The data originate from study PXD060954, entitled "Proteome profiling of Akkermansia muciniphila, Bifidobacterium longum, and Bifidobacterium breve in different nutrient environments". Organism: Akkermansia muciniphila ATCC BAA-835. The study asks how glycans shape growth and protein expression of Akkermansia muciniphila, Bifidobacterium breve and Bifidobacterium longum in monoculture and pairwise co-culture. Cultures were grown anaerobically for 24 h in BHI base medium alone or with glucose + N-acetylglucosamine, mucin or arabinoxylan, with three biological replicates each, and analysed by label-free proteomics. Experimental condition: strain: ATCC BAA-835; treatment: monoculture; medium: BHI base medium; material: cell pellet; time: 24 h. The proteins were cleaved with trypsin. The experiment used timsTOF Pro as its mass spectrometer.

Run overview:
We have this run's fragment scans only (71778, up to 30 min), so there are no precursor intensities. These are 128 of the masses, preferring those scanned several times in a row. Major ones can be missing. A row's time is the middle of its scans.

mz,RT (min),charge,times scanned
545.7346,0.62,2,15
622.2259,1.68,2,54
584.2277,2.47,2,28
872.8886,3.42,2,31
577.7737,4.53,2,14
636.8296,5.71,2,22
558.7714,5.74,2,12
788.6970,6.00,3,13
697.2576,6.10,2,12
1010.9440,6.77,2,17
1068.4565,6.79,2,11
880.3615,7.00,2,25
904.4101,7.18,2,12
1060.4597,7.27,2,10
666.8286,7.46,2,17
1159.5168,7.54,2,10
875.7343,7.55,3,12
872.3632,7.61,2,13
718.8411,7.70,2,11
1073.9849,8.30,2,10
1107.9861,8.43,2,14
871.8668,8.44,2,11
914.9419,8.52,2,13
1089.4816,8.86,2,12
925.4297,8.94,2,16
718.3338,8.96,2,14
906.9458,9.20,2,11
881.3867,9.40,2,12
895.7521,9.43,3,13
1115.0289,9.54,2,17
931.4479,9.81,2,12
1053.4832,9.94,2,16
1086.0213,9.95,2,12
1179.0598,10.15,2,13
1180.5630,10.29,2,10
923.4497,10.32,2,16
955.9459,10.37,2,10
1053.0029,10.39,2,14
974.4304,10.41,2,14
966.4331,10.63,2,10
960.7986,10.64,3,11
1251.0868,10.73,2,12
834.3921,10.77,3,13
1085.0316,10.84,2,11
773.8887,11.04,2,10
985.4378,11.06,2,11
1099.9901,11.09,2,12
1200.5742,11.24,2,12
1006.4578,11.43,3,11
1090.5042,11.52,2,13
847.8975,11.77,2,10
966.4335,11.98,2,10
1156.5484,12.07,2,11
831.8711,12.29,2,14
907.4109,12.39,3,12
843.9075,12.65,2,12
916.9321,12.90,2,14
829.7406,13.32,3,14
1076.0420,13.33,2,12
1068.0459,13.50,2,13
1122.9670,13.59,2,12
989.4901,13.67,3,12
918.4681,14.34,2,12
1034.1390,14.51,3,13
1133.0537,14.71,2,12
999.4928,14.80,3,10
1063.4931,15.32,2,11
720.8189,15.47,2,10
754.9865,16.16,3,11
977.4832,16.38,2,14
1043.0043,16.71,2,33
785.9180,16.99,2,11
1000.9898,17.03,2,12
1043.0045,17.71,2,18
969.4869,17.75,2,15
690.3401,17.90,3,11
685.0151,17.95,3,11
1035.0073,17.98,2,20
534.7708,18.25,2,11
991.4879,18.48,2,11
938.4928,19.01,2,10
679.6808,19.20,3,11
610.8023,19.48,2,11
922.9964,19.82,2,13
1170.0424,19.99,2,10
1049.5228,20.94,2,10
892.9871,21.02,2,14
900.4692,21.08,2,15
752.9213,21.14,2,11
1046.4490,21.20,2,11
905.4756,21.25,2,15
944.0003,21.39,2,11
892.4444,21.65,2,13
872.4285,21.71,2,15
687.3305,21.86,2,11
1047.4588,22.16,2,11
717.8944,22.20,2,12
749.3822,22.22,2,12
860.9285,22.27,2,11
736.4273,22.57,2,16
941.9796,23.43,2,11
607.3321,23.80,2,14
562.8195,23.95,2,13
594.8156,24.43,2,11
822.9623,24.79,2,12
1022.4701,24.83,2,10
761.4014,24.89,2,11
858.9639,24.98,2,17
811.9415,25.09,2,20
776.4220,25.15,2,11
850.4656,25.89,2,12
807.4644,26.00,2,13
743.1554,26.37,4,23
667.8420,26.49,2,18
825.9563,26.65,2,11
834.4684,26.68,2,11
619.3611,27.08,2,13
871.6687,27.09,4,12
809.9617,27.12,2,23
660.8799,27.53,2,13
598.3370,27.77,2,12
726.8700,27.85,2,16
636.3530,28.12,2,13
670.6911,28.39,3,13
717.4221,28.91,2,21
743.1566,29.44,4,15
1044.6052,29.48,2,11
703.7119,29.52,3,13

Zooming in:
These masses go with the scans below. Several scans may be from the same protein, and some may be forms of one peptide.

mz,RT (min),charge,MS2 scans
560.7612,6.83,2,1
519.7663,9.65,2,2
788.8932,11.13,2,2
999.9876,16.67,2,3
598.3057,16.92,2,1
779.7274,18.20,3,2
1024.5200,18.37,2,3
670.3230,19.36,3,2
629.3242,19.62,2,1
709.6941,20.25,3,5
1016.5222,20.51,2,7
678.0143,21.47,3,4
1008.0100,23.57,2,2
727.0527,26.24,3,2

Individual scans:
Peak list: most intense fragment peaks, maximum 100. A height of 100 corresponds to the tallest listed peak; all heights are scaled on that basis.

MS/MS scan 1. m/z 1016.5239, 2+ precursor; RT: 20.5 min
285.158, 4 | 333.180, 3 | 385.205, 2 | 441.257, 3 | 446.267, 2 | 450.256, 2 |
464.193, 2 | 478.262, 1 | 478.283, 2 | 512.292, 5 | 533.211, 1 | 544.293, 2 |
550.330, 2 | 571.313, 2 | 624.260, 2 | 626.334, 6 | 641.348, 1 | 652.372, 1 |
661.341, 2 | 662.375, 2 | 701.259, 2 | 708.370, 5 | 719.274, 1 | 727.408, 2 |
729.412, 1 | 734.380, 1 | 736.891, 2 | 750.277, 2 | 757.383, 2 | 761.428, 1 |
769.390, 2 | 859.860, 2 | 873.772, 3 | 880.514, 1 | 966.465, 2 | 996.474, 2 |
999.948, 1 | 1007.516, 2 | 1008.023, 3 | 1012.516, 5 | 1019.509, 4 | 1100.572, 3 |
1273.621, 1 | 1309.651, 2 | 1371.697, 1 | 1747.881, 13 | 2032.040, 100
ID: QGVPLMVAESPYVGTGIEGK (0.90)
From: DNA-directed RNA polymerase subunit beta (rpoB, B2UQY2)
Peak identities:
333.180: y3
446.267: y4
661.341: y7
769.390: y15++
1747.881: y17
285.158: b3
626.334: b6
1012.516: b10
1371.697: b13
478.262: b5-NH3
708.370: b7-NH3
1007.516: prec-H2O++
1008.023: prec-NH3++
2032.040: prec
441.257: internal-VPLM
512.292: internal-PLMVA

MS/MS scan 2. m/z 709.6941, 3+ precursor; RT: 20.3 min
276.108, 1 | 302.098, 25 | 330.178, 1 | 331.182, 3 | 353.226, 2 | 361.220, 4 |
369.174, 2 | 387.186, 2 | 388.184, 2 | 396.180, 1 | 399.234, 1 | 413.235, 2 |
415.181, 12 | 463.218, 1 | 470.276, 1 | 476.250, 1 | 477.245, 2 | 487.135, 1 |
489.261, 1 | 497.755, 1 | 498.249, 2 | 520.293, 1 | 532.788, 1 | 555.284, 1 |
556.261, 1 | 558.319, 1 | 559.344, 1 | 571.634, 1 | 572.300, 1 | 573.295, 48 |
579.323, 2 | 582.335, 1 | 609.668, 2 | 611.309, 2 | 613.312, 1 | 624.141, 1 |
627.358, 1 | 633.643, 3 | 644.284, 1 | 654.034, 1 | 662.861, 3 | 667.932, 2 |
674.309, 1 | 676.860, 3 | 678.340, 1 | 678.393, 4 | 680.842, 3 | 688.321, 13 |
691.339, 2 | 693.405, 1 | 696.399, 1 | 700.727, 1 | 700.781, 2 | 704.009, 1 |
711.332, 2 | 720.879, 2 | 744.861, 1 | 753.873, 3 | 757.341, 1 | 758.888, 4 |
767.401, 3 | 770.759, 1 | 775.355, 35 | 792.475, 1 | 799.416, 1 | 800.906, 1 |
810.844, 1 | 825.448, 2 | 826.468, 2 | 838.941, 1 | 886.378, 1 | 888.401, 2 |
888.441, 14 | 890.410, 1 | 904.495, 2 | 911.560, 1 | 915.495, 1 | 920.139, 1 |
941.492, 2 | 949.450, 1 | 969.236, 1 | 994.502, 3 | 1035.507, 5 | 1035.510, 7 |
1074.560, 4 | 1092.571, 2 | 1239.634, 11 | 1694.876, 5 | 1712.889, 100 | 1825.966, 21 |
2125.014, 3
ID: DGELPVRPEVFLSDPDSVR (0.99)
From: DNA-directed RNA polymerase subunit beta (rpoB, B2UQY2)
Peak identities:
361.220: y3
476.250: y4
573.295: y5
688.321: y6
775.355: y7
388.184: y7++
888.441: y8
1035.510: y9
680.842: y12++
758.888: y13++
1712.889: y15
1825.966: y16
302.098: b3
415.181: b4
611.309: b6
767.401: b7
1092.571: b10
1239.634: b11
676.860: b12++
555.284: y5-H2O
757.341: y7-H2O
799.416: y14-H2O++
1694.876: y15-H2O
904.495: y16-H2O++
1074.560: b10-H2O
387.186: a4
704.009: prec-NH3+++
353.226: internal-PVR
463.218: internal-FLSD
579.323: internal-PVRPE
678.393: internal-PVRPEV

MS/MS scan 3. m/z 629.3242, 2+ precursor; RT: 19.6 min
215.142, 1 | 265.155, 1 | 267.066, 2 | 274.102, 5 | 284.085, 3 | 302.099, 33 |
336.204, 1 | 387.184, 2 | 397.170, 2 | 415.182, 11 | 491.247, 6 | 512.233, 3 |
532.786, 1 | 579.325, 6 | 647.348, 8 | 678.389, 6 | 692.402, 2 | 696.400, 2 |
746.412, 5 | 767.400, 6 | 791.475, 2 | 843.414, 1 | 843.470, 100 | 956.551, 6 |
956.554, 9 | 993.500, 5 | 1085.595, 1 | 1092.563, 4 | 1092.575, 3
Compared with scan 2, this peptide measures about 869.43 Da lighter. Recurring here: scan 2's b3, b4, b7 and b10. Shifted by that mass: scan 2's y15 to 843.470 (y7 here), y16 to 956.554 (y8 here).
ID: DGELPVRPEVF (0.99)
From: DNA-directed RNA polymerase subunit beta (rpoB, B2UQY2)
Peak identities:
265.155: y2
491.247: y4
647.348: y5
746.412: y6
843.470: y7
956.554: y8
1085.595: y9
302.099: b3
415.182: b4
512.233: b5
767.400: b7
993.500: b9
1092.563: b10
284.085: b3-H2O
397.170: b4-H2O
274.102: a3
387.184: a4
579.325: internal-PVRPE
678.389: internal-PVRPEV

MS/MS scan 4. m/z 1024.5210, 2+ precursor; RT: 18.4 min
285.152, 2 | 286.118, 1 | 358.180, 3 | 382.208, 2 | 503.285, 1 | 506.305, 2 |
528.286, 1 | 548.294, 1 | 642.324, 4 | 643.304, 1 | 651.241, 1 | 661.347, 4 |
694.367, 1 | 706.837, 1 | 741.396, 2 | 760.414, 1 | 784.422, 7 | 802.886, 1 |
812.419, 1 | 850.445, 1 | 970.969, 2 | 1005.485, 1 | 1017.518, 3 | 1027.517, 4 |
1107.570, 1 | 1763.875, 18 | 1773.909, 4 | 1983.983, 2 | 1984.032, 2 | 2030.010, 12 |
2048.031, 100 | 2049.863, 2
Against scan 1, the neutral mass is about 15.99 Da heavier. The peaks in common include that scan's b3 and y7. Moved by the same mass: scan 1's b6 to 642.324, y17 to 1763.875.
ID: QGVPLM[Oxidation]VAESPYVGTGIEGK (0.90)
From: DNA-directed RNA polymerase subunit beta (rpoB, B2UQY2)
Peak identities:
503.285: y5
661.347: y7
760.414: y8
1107.570: y11
1763.875: y17
285.152: b3
382.208: b4
642.324: b6
741.396: b7
812.419: b8
2048.031: prec

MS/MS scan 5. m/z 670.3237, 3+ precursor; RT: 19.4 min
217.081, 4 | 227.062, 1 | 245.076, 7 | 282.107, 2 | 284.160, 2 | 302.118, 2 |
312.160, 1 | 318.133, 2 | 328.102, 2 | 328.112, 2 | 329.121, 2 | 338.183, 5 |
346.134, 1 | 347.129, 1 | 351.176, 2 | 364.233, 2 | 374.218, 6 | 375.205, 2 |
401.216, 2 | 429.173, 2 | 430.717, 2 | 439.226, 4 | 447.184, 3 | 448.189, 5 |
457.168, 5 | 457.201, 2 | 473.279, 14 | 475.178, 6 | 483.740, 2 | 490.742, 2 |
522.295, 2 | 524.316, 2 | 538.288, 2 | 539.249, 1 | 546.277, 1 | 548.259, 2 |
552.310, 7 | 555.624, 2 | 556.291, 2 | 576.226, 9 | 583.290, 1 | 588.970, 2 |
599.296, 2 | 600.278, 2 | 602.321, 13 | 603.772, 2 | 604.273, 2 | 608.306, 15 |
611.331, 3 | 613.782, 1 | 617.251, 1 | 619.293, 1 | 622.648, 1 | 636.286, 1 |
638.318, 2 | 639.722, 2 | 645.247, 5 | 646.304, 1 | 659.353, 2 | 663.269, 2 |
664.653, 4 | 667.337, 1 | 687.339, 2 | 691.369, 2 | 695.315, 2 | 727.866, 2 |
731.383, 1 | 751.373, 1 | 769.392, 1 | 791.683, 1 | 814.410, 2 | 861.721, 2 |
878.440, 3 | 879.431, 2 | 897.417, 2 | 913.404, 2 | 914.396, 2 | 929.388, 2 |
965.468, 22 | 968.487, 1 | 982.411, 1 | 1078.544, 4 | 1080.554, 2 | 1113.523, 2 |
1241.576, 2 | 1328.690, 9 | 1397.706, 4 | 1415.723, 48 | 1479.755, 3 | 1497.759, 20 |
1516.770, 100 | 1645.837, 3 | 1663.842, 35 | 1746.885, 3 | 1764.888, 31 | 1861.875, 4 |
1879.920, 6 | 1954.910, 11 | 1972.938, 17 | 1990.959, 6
ID: EDTFTSIHISEFEVQAR (0.99)
From: DNA-directed RNA polymerase subunit beta (rpoB, B2UQY2)
Peak identities:
374.218: y3
473.279: y4
602.321: y5
375.205: y6++
878.440: y7
965.468: y8
1078.544: y9
608.306: y10++
1328.690: y11
1415.723: y12
1516.770: y13
1663.842: y14
1764.888: y15
588.970: y15+++
1879.920: y16
245.076: b2
731.383: y6-H2O
430.717: y7-H2O++
599.296: y10-H2O++
1397.706: y12-H2O
1645.837: y14-H2O
1746.885: y15-H2O
1861.875: y16-H2O
227.062: b2-H2O
328.112: b3-H2O
475.178: b4-H2O
576.226: b5-H2O
663.269: b6-H2O
913.404: b8-H2O
457.201: b8-H2O++
1113.523: b10-H2O
695.315: b12-H2O++
217.081: a2
318.133: a3
664.653: prec-NH3+++
338.183: internal-SIH
364.233: internal-IHI
439.226: internal-TSIH

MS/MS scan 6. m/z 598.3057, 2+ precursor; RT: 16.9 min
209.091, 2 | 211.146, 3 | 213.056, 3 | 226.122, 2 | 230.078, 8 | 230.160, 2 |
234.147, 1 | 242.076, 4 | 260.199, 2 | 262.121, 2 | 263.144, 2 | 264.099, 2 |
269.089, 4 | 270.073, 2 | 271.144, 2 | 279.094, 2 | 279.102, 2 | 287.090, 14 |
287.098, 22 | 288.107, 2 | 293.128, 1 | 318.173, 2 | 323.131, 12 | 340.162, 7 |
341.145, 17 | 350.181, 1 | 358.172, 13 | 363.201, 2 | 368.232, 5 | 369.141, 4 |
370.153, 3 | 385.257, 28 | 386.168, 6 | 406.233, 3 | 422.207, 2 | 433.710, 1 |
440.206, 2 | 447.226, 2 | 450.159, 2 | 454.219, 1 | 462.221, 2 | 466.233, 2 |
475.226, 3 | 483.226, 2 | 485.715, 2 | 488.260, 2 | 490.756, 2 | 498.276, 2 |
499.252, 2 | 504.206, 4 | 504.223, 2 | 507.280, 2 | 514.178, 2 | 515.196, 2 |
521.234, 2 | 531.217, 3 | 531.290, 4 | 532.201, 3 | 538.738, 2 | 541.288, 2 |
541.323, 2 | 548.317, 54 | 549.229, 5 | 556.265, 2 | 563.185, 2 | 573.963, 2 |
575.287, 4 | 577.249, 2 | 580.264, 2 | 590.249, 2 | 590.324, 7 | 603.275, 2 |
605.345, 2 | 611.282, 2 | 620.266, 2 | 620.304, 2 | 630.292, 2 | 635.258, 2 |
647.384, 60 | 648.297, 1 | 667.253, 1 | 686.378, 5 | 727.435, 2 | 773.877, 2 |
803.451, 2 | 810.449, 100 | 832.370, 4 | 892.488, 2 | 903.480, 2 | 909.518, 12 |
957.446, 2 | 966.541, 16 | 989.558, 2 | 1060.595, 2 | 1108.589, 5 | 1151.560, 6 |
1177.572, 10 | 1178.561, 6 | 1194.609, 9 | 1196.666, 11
ID: DNGVYVYPLR (0.99)
From: DNA-directed RNA polymerase subunit beta (rpoB, B2UQY2)
Peak identities:
385.257: y3
548.317: y4
647.384: y5
810.449: y6
909.518: y7
966.541: y8
230.078: b2
287.098: b3
386.168: b4
549.229: b5
648.297: b6
368.232: y3-NH3
531.290: y4-NH3
892.488: y7-NH3
269.089: b3-H2O
270.073: b3-NH3
369.141: b4-NH3
531.217: b5-H2O
532.201: b5-NH3
630.292: b6-H2O
358.172: a4
521.234: a5
620.304: a6
211.146: internal-PL

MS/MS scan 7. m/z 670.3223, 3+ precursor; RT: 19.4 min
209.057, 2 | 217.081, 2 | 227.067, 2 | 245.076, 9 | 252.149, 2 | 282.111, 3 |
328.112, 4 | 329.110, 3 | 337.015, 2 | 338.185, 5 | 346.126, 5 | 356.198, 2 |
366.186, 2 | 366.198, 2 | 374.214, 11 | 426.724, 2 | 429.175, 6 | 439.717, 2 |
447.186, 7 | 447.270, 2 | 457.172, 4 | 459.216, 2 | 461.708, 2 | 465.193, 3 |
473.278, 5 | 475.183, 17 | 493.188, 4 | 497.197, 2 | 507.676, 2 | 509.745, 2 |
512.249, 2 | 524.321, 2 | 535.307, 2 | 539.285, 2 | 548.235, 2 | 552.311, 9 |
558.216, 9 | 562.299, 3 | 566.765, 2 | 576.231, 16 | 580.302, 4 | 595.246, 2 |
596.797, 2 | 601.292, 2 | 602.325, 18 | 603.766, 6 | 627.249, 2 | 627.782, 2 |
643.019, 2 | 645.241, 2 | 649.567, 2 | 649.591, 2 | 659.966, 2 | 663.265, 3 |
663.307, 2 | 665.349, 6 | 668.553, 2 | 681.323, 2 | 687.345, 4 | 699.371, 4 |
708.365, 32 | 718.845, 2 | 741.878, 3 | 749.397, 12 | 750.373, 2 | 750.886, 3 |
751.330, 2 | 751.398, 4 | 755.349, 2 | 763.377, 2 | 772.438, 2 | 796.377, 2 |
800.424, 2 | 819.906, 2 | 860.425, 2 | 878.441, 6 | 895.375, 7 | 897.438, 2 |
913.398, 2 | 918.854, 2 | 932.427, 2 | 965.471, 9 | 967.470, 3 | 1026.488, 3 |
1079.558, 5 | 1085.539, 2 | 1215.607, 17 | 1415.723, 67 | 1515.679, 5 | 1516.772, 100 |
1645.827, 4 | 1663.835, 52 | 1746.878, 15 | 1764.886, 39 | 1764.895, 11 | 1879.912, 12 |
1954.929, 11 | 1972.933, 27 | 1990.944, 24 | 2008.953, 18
The same precursor as scan 5 and at about the same time. Recurring here: scan 5's y5, y7, y8, y12, y13, y14, y15 and y16.
ID: EDTFTSIHISEFEVQAR (0.99)
From: DNA-directed RNA polymerase subunit beta (rpoB, B2UQY2)
Peak identities:
374.214: y3
473.278: y4
602.325: y5
749.397: y6
878.441: y7
439.717: y7++
965.471: y8
1215.607: y10
1415.723: y12
708.365: y12++
1516.772: y13
1663.835: y14
1764.895: y15
1879.912: y16
245.076: b2
346.126: b3
493.188: b4
366.198: y6-H2O++
860.425: y7-H2O
699.371: y12-H2O++
750.373: y13-NH3++
1645.827: y14-H2O
1746.878: y15-H2O
227.067: b2-H2O
328.112: b3-H2O
475.183: b4-H2O
576.231: b5-H2O
663.265: b6-H2O
913.398: b8-H2O
1026.488: b9-H2O
217.081: a2
465.193: a4
2008.953: prec

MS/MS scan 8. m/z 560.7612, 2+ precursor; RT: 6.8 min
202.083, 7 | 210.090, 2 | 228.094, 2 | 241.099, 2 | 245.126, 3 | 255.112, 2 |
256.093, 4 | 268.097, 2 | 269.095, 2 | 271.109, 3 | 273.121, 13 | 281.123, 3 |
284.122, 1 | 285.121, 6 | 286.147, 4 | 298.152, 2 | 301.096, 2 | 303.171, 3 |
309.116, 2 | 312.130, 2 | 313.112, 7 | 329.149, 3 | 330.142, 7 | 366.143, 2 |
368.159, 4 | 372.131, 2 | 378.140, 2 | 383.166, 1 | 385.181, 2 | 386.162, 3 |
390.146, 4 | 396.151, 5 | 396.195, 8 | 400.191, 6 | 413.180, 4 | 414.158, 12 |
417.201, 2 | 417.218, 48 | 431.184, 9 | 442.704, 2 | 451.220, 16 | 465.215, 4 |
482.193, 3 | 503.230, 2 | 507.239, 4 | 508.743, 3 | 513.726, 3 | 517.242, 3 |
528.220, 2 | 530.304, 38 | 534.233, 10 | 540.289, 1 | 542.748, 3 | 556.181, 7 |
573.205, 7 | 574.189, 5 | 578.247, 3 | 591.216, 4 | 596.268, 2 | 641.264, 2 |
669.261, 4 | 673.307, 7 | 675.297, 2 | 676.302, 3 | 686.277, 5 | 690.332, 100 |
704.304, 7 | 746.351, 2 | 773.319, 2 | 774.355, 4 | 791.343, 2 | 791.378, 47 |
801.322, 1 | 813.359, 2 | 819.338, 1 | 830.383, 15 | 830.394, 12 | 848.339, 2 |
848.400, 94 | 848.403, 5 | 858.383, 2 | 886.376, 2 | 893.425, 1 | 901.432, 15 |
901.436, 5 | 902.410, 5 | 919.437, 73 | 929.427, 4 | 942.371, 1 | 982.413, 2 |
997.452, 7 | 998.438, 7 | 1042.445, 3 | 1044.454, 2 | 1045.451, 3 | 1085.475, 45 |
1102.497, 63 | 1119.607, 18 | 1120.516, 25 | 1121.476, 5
ID: SNAGTC[Carbamidomethyl]INQR (0.99)
From: DNA-directed RNA polymerase subunit beta (rpoB, B2UQY2)
Peak identities:
417.218: y3
530.304: y4
690.332: y5
791.378: y6
396.195: y6++
848.403: y7
919.437: y8
517.242: y9++
202.083: b2
273.121: b3
330.142: b4
431.184: b5
591.216: b6
704.304: b7
286.147: y2-NH3
400.191: y3-NH3
673.307: y5-NH3
774.355: y6-NH3
830.394: y7-H2O
901.432: y8-H2O
902.410: y8-NH3
451.220: y8-H2O++
255.112: b3-H2O
256.093: b3-NH3
312.130: b4-H2O
313.112: b4-NH3
413.180: b5-H2O
414.158: b5-NH3
573.205: b6-H2O
574.189: b6-NH3
801.322: b8-NH3
245.126: a3
676.302: a7
1120.516: prec
390.146: internal-AGTC[Carbamidomethyl]

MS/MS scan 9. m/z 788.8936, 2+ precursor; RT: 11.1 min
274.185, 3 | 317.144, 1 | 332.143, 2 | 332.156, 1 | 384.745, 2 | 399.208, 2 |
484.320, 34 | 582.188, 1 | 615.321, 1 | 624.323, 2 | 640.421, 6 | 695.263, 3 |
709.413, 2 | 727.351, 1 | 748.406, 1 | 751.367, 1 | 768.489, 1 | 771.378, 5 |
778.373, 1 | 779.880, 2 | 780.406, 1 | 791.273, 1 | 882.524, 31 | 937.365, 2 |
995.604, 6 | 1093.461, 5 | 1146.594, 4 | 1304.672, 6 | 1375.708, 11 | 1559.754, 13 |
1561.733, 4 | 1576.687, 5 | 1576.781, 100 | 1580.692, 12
Relative to scan 8, this peptide measures about 456.26 Da heavier. Shifted by that mass, divided by the ion's charge: scan 8's y5 to 1146.594 (y9 here), y6++ to 624.323 (y10++ here), y7 to 1304.672 (y11 here), y8 to 1375.708 (y12 here).
ID: SNAGTC[Trioxidation]INQRPIVR (0.90)
From: DNA-directed RNA polymerase subunit beta (rpoB, B2UQY2)
Peak identities:
274.185: y2
484.320: y4
640.421: y5
768.489: y6
882.524: y7
995.604: y8
1146.594: y9
624.323: y10++
1304.672: y11
1375.708: y12
582.188: b6
695.263: b7
937.365: b9
1093.461: b10
615.321: y10-H2O++
779.880: prec-H2O++
1576.781: prec
399.208: internal-NQR

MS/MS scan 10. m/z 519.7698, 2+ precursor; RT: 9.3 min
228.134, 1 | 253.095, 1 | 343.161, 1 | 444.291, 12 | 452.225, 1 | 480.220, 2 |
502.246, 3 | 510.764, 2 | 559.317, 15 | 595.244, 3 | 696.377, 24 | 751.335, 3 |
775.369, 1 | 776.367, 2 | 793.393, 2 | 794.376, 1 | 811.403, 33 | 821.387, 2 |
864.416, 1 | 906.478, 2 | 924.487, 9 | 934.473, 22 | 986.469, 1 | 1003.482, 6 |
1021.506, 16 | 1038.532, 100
ID: NLDHDGVIR (0.99)
From: DNA-directed RNA polymerase subunit beta (rpoB, B2UQY2)
Peak identities:
444.291: y4
559.317: y5
696.377: y6
811.403: y7
924.487: y8
228.134: b2
343.161: b3
480.220: b4
595.244: b5
751.335: b7
864.416: b8
793.393: y7-H2O
794.376: y7-NH3
906.478: y8-H2O
452.225: a4
510.764: prec-H2O++
1038.532: prec
253.095: internal-DH

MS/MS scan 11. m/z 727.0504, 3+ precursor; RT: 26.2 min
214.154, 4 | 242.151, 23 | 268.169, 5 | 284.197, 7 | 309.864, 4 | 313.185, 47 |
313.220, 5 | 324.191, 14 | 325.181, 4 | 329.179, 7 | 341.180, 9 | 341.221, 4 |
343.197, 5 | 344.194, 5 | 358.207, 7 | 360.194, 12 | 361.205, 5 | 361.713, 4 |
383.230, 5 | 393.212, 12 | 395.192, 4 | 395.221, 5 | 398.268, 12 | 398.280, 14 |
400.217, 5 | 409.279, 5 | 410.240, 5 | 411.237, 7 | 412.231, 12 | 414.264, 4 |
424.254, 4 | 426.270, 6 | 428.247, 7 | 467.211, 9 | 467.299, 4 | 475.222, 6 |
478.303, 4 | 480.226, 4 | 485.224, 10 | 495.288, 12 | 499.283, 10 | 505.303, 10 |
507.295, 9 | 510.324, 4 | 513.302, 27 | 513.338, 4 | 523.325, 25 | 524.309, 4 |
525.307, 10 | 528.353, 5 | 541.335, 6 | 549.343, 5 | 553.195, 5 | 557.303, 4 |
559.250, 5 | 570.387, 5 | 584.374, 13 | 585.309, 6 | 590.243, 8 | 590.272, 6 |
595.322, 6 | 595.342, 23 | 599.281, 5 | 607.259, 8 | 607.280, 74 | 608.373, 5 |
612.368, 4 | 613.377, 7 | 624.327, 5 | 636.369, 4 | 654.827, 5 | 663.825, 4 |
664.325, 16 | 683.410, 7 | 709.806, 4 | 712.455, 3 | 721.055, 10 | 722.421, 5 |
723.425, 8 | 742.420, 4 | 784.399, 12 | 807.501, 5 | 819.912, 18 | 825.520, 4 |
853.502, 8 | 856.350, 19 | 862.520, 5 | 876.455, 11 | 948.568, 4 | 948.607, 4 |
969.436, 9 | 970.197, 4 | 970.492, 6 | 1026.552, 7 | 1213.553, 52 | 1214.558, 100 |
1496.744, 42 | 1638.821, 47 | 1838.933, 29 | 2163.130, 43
ID: QLVSIAAGLIPFLEHDDANR (0.99)
From: DNA-directed RNA polymerase subunit beta (rpoB, B2UQY2)
Peak identities:
360.194: y3
475.222: y4
590.243: y5
856.350: y7
969.436: y8
485.224: y8++
1213.553: y10
607.280: y10++
663.825: y11++
1496.744: y13
784.399: y14++
1638.821: y15
819.912: y15++
876.455: y16++
1838.933: y17
242.151: b2
341.221: b3
428.247: b4
541.335: b5
612.368: b6
683.410: b7
853.502: b9
654.827: y11-H2O++
324.191: b3-NH3
410.240: b4-H2O
523.325: b5-H2O
524.309: b5-NH3
595.342: b6-NH3
722.421: b8-H2O
214.154: a2
313.220: a3
513.338: a5
584.374: a6
825.520: a9
721.055: prec-H2O+++
284.197: internal-GLI
313.185: internal-IAAG
343.197: internal-SIAA

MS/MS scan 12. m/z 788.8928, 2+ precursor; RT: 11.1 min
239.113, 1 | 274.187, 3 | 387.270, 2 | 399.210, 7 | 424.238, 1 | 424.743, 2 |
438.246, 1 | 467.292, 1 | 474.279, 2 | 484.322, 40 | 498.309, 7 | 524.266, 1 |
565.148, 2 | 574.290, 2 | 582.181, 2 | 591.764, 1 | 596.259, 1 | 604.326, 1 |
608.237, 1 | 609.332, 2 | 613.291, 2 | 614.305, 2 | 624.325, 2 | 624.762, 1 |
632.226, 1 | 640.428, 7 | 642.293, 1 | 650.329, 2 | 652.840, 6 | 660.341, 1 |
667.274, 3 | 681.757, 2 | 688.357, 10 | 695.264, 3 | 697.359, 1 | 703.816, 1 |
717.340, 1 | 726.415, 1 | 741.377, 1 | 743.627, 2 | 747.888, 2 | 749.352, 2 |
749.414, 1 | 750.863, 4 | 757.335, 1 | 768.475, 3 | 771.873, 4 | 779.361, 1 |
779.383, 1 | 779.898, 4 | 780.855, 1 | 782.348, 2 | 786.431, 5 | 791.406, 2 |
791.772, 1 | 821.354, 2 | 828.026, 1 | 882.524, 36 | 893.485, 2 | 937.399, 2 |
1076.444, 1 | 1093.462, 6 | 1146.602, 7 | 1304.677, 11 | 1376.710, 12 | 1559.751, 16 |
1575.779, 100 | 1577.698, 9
The same precursor as scan 9 and at about the same time. Shared peaks include that scan's y2, y4, y5, y6, y7, y9, y10++ and y11.
ID: SNAGTC[Trioxidation]INQRPIVR (0.90)
From: DNA-directed RNA polymerase subunit beta (rpoB, B2UQY2)
Peak identities:
274.187: y2
387.270: y3
484.322: y4
640.428: y5
768.475: y6
882.524: y7
498.309: y8++
1146.602: y9
624.325: y10++
1304.677: y11
652.840: y11++
688.357: y12++
582.181: b6
695.264: b7
1093.462: b10
467.292: y4-NH3
1076.444: b10-NH3
667.274: a7
399.210: internal-NQR

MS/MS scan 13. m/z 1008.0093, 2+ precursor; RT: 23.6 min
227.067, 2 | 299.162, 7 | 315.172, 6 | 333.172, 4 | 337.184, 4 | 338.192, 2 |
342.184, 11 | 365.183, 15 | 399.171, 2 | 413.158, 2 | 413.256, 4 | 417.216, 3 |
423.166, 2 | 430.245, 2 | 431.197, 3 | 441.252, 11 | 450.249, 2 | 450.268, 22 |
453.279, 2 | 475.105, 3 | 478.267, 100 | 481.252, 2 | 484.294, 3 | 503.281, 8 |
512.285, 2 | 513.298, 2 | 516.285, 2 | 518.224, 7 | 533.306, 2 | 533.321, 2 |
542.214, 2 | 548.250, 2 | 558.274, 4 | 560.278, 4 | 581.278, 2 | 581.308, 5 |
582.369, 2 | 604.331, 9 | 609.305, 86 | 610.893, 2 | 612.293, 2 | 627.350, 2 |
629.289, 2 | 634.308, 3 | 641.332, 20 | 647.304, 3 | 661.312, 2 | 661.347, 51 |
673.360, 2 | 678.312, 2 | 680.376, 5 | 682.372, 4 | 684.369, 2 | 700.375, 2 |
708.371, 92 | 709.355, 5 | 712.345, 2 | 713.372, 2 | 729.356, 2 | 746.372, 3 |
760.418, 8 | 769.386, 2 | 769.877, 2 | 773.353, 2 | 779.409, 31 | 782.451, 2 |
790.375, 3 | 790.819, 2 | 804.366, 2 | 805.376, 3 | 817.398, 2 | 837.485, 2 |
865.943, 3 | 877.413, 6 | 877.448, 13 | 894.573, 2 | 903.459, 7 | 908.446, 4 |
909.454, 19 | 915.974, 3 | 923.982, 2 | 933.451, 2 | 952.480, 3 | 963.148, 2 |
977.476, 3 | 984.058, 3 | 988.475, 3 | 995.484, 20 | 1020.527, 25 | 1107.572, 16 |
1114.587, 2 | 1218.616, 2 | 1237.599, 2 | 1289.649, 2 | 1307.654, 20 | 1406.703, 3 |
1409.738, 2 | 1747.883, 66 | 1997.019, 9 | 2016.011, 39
Against scan 1, the neutral mass is about 17.03 Da lighter. Shared peaks include scan 1's y3, y7, y15++ and y17. Moved by the same mass: scan 1's b6 to 609.305, b10 to 995.484.
ID: [Gln->pyro-Glu]-QGVPLMVAESPYVGTGIEGK (0.99)
From: DNA-directed RNA polymerase subunit beta (rpoB, B2UQY2)
Peak identities:
333.172: y3
503.281: y5
604.331: y6
661.347: y7
760.418: y8
1020.527: y10
1107.572: y11
1307.654: y13
1406.703: y14
769.386: y15++
1747.883: y17
923.982: y18++
952.480: y19++
365.183: b4
478.267: b5
609.305: b6
708.371: b7
779.409: b8
908.446: b9
995.484: b10
315.172: y3-H2O
1218.616: y12-H2O
1289.649: y13-H2O
817.398: y16-NH3++
865.943: y17-NH3++
977.476: b10-H2O
1237.599: b12-H2O
337.184: a4
450.268: a5
581.308: a6
680.376: a7
342.184: internal-PLM
431.197: internal-MVAE
441.252: internal-VPLM
512.285: internal-PLMVA
641.332: internal-PLMVAE

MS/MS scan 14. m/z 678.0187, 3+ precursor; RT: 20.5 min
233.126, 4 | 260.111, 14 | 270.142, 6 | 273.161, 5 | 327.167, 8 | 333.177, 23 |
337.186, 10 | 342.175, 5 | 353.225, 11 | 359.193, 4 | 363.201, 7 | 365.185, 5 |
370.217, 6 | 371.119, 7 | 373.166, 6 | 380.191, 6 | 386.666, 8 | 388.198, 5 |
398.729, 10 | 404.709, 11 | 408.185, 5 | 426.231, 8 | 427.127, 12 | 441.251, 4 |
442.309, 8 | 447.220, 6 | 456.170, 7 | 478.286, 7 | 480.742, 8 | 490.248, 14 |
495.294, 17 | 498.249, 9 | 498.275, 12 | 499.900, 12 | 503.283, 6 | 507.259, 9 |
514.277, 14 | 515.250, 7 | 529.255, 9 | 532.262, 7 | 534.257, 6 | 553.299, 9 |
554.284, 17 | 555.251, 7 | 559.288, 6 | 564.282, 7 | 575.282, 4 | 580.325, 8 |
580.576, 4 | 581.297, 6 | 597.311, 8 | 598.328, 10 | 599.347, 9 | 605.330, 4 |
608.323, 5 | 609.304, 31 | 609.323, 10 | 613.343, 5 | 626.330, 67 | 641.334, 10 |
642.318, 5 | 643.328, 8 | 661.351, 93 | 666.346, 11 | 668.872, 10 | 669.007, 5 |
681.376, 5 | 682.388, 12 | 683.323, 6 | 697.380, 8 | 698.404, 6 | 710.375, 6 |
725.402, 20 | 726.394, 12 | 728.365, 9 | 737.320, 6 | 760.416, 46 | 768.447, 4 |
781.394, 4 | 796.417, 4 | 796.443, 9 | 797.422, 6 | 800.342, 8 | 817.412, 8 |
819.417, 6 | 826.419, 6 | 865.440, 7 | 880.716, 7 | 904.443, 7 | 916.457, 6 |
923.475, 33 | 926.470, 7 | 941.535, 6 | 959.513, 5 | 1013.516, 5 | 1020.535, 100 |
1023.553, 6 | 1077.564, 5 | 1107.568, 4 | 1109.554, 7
The same neutral mass as scan 1, at another charge and at about the same time. Recurring here: scan 1's b6, y3 and y7.
ID: QGVPLMVAESPYVGTGIEGK (0.99)
From: DNA-directed RNA polymerase subunit beta (rpoB, B2UQY2)
Peak identities:
333.177: y3
503.283: y5
661.351: y7
760.416: y8
923.475: y9
1020.535: y10
1107.568: y11
554.284: y11++
495.294: b5
626.330: b6
725.402: b7
796.443: b8
1109.554: b11
643.328: y7-H2O
817.412: y16-NH3++
865.440: y17-H2O++
365.185: b4-NH3
608.323: b6-H2O
609.304: b6-NH3
768.447: a8
441.251: internal-VPLM
447.220: internal-SPYV
575.282: internal-PYVGTG
641.334: internal-PLMVAE

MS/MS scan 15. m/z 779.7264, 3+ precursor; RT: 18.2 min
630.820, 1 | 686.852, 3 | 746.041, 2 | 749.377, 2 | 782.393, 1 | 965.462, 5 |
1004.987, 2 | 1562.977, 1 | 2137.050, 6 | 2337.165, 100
ID: TVKEDTFTSIHISEFEVQAR (0.60); something unlisted (0.40)
From: DNA-directed RNA polymerase subunit beta (rpoB, B2UQY2), if the peptide is right
Peak identities:
965.462: y8
1004.987: y17++
2137.050: y18
686.852: b12++
2337.165: prec

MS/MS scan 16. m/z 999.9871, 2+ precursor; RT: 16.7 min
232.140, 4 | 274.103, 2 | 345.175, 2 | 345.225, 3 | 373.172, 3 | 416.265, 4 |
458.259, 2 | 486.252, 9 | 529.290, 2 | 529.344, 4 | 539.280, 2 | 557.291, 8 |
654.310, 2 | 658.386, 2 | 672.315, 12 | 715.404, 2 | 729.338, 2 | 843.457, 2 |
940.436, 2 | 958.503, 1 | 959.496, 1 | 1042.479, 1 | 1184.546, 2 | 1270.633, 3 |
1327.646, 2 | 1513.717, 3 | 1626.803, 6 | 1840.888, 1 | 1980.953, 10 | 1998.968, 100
ID: TGDVLADGPNTDQGELALGR (0.99)
From: DNA-directed RNA polymerase subunit beta (rpoB, B2UQY2)
Peak identities:
232.140: y2
345.225: y3
416.265: y4
529.344: y5
658.386: y6
715.404: y7
843.457: y8
958.503: y9
1270.633: y12
1327.646: y13
1513.717: y15
1626.803: y16
1840.888: y18
274.103: b3
373.172: b4
486.252: b5
557.291: b6
672.315: b7
729.338: b8
940.436: b10
539.280: b6-H2O
654.310: b7-H2O
345.175: a4
458.259: a5
1998.968: prec

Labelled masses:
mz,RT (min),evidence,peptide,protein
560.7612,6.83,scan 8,SNAGTC[Carbamidomethyl]INQR,rpoB
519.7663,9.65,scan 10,NLDHDGVIR,rpoB
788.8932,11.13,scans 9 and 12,SNAGTC[Trioxidation]INQRPIVR,rpoB
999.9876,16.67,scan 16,TGDVLADGPNTDQGELALGR,rpoB
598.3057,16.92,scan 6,DNGVYVYPLR,rpoB
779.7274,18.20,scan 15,TVKEDTFTSIHISEFEVQAR (uncertain),"rpoB, if the peptide is right"
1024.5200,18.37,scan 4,QGVPLM[Oxidation]VAESPYVGTGIEGK,rpoB
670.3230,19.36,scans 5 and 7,EDTFTSIHISEFEVQAR,rpoB
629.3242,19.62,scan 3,DGELPVRPEVF,rpoB
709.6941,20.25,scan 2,DGELPVRPEVFLSDPDSVR,rpoB
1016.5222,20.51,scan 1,QGVPLMVAESPYVGTGIEGK,rpoB
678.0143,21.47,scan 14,QGVPLMVAESPYVGTGIEGK,rpoB
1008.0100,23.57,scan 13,[Gln->pyro-Glu]-QGVPLMVAESPYVGTGIEGK,rpoB
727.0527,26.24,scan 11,QLVSIAAGLIPFLEHDDANR,rpoB

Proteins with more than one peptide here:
- Scans 1, 2, 3, 4, 5, 6, 7, 8, 9, 10, 11, 12, 13, 14 and 16: 10 peptides of DNA-directed RNA polymerase subunit beta (rpoB, B2UQY2). These scans cover residues 593-612, 622-641, 671-689, 693-702, 707-720, 727-746, 773-789 and 812-820 of its 1312 residues. Scan 15 may belong here too.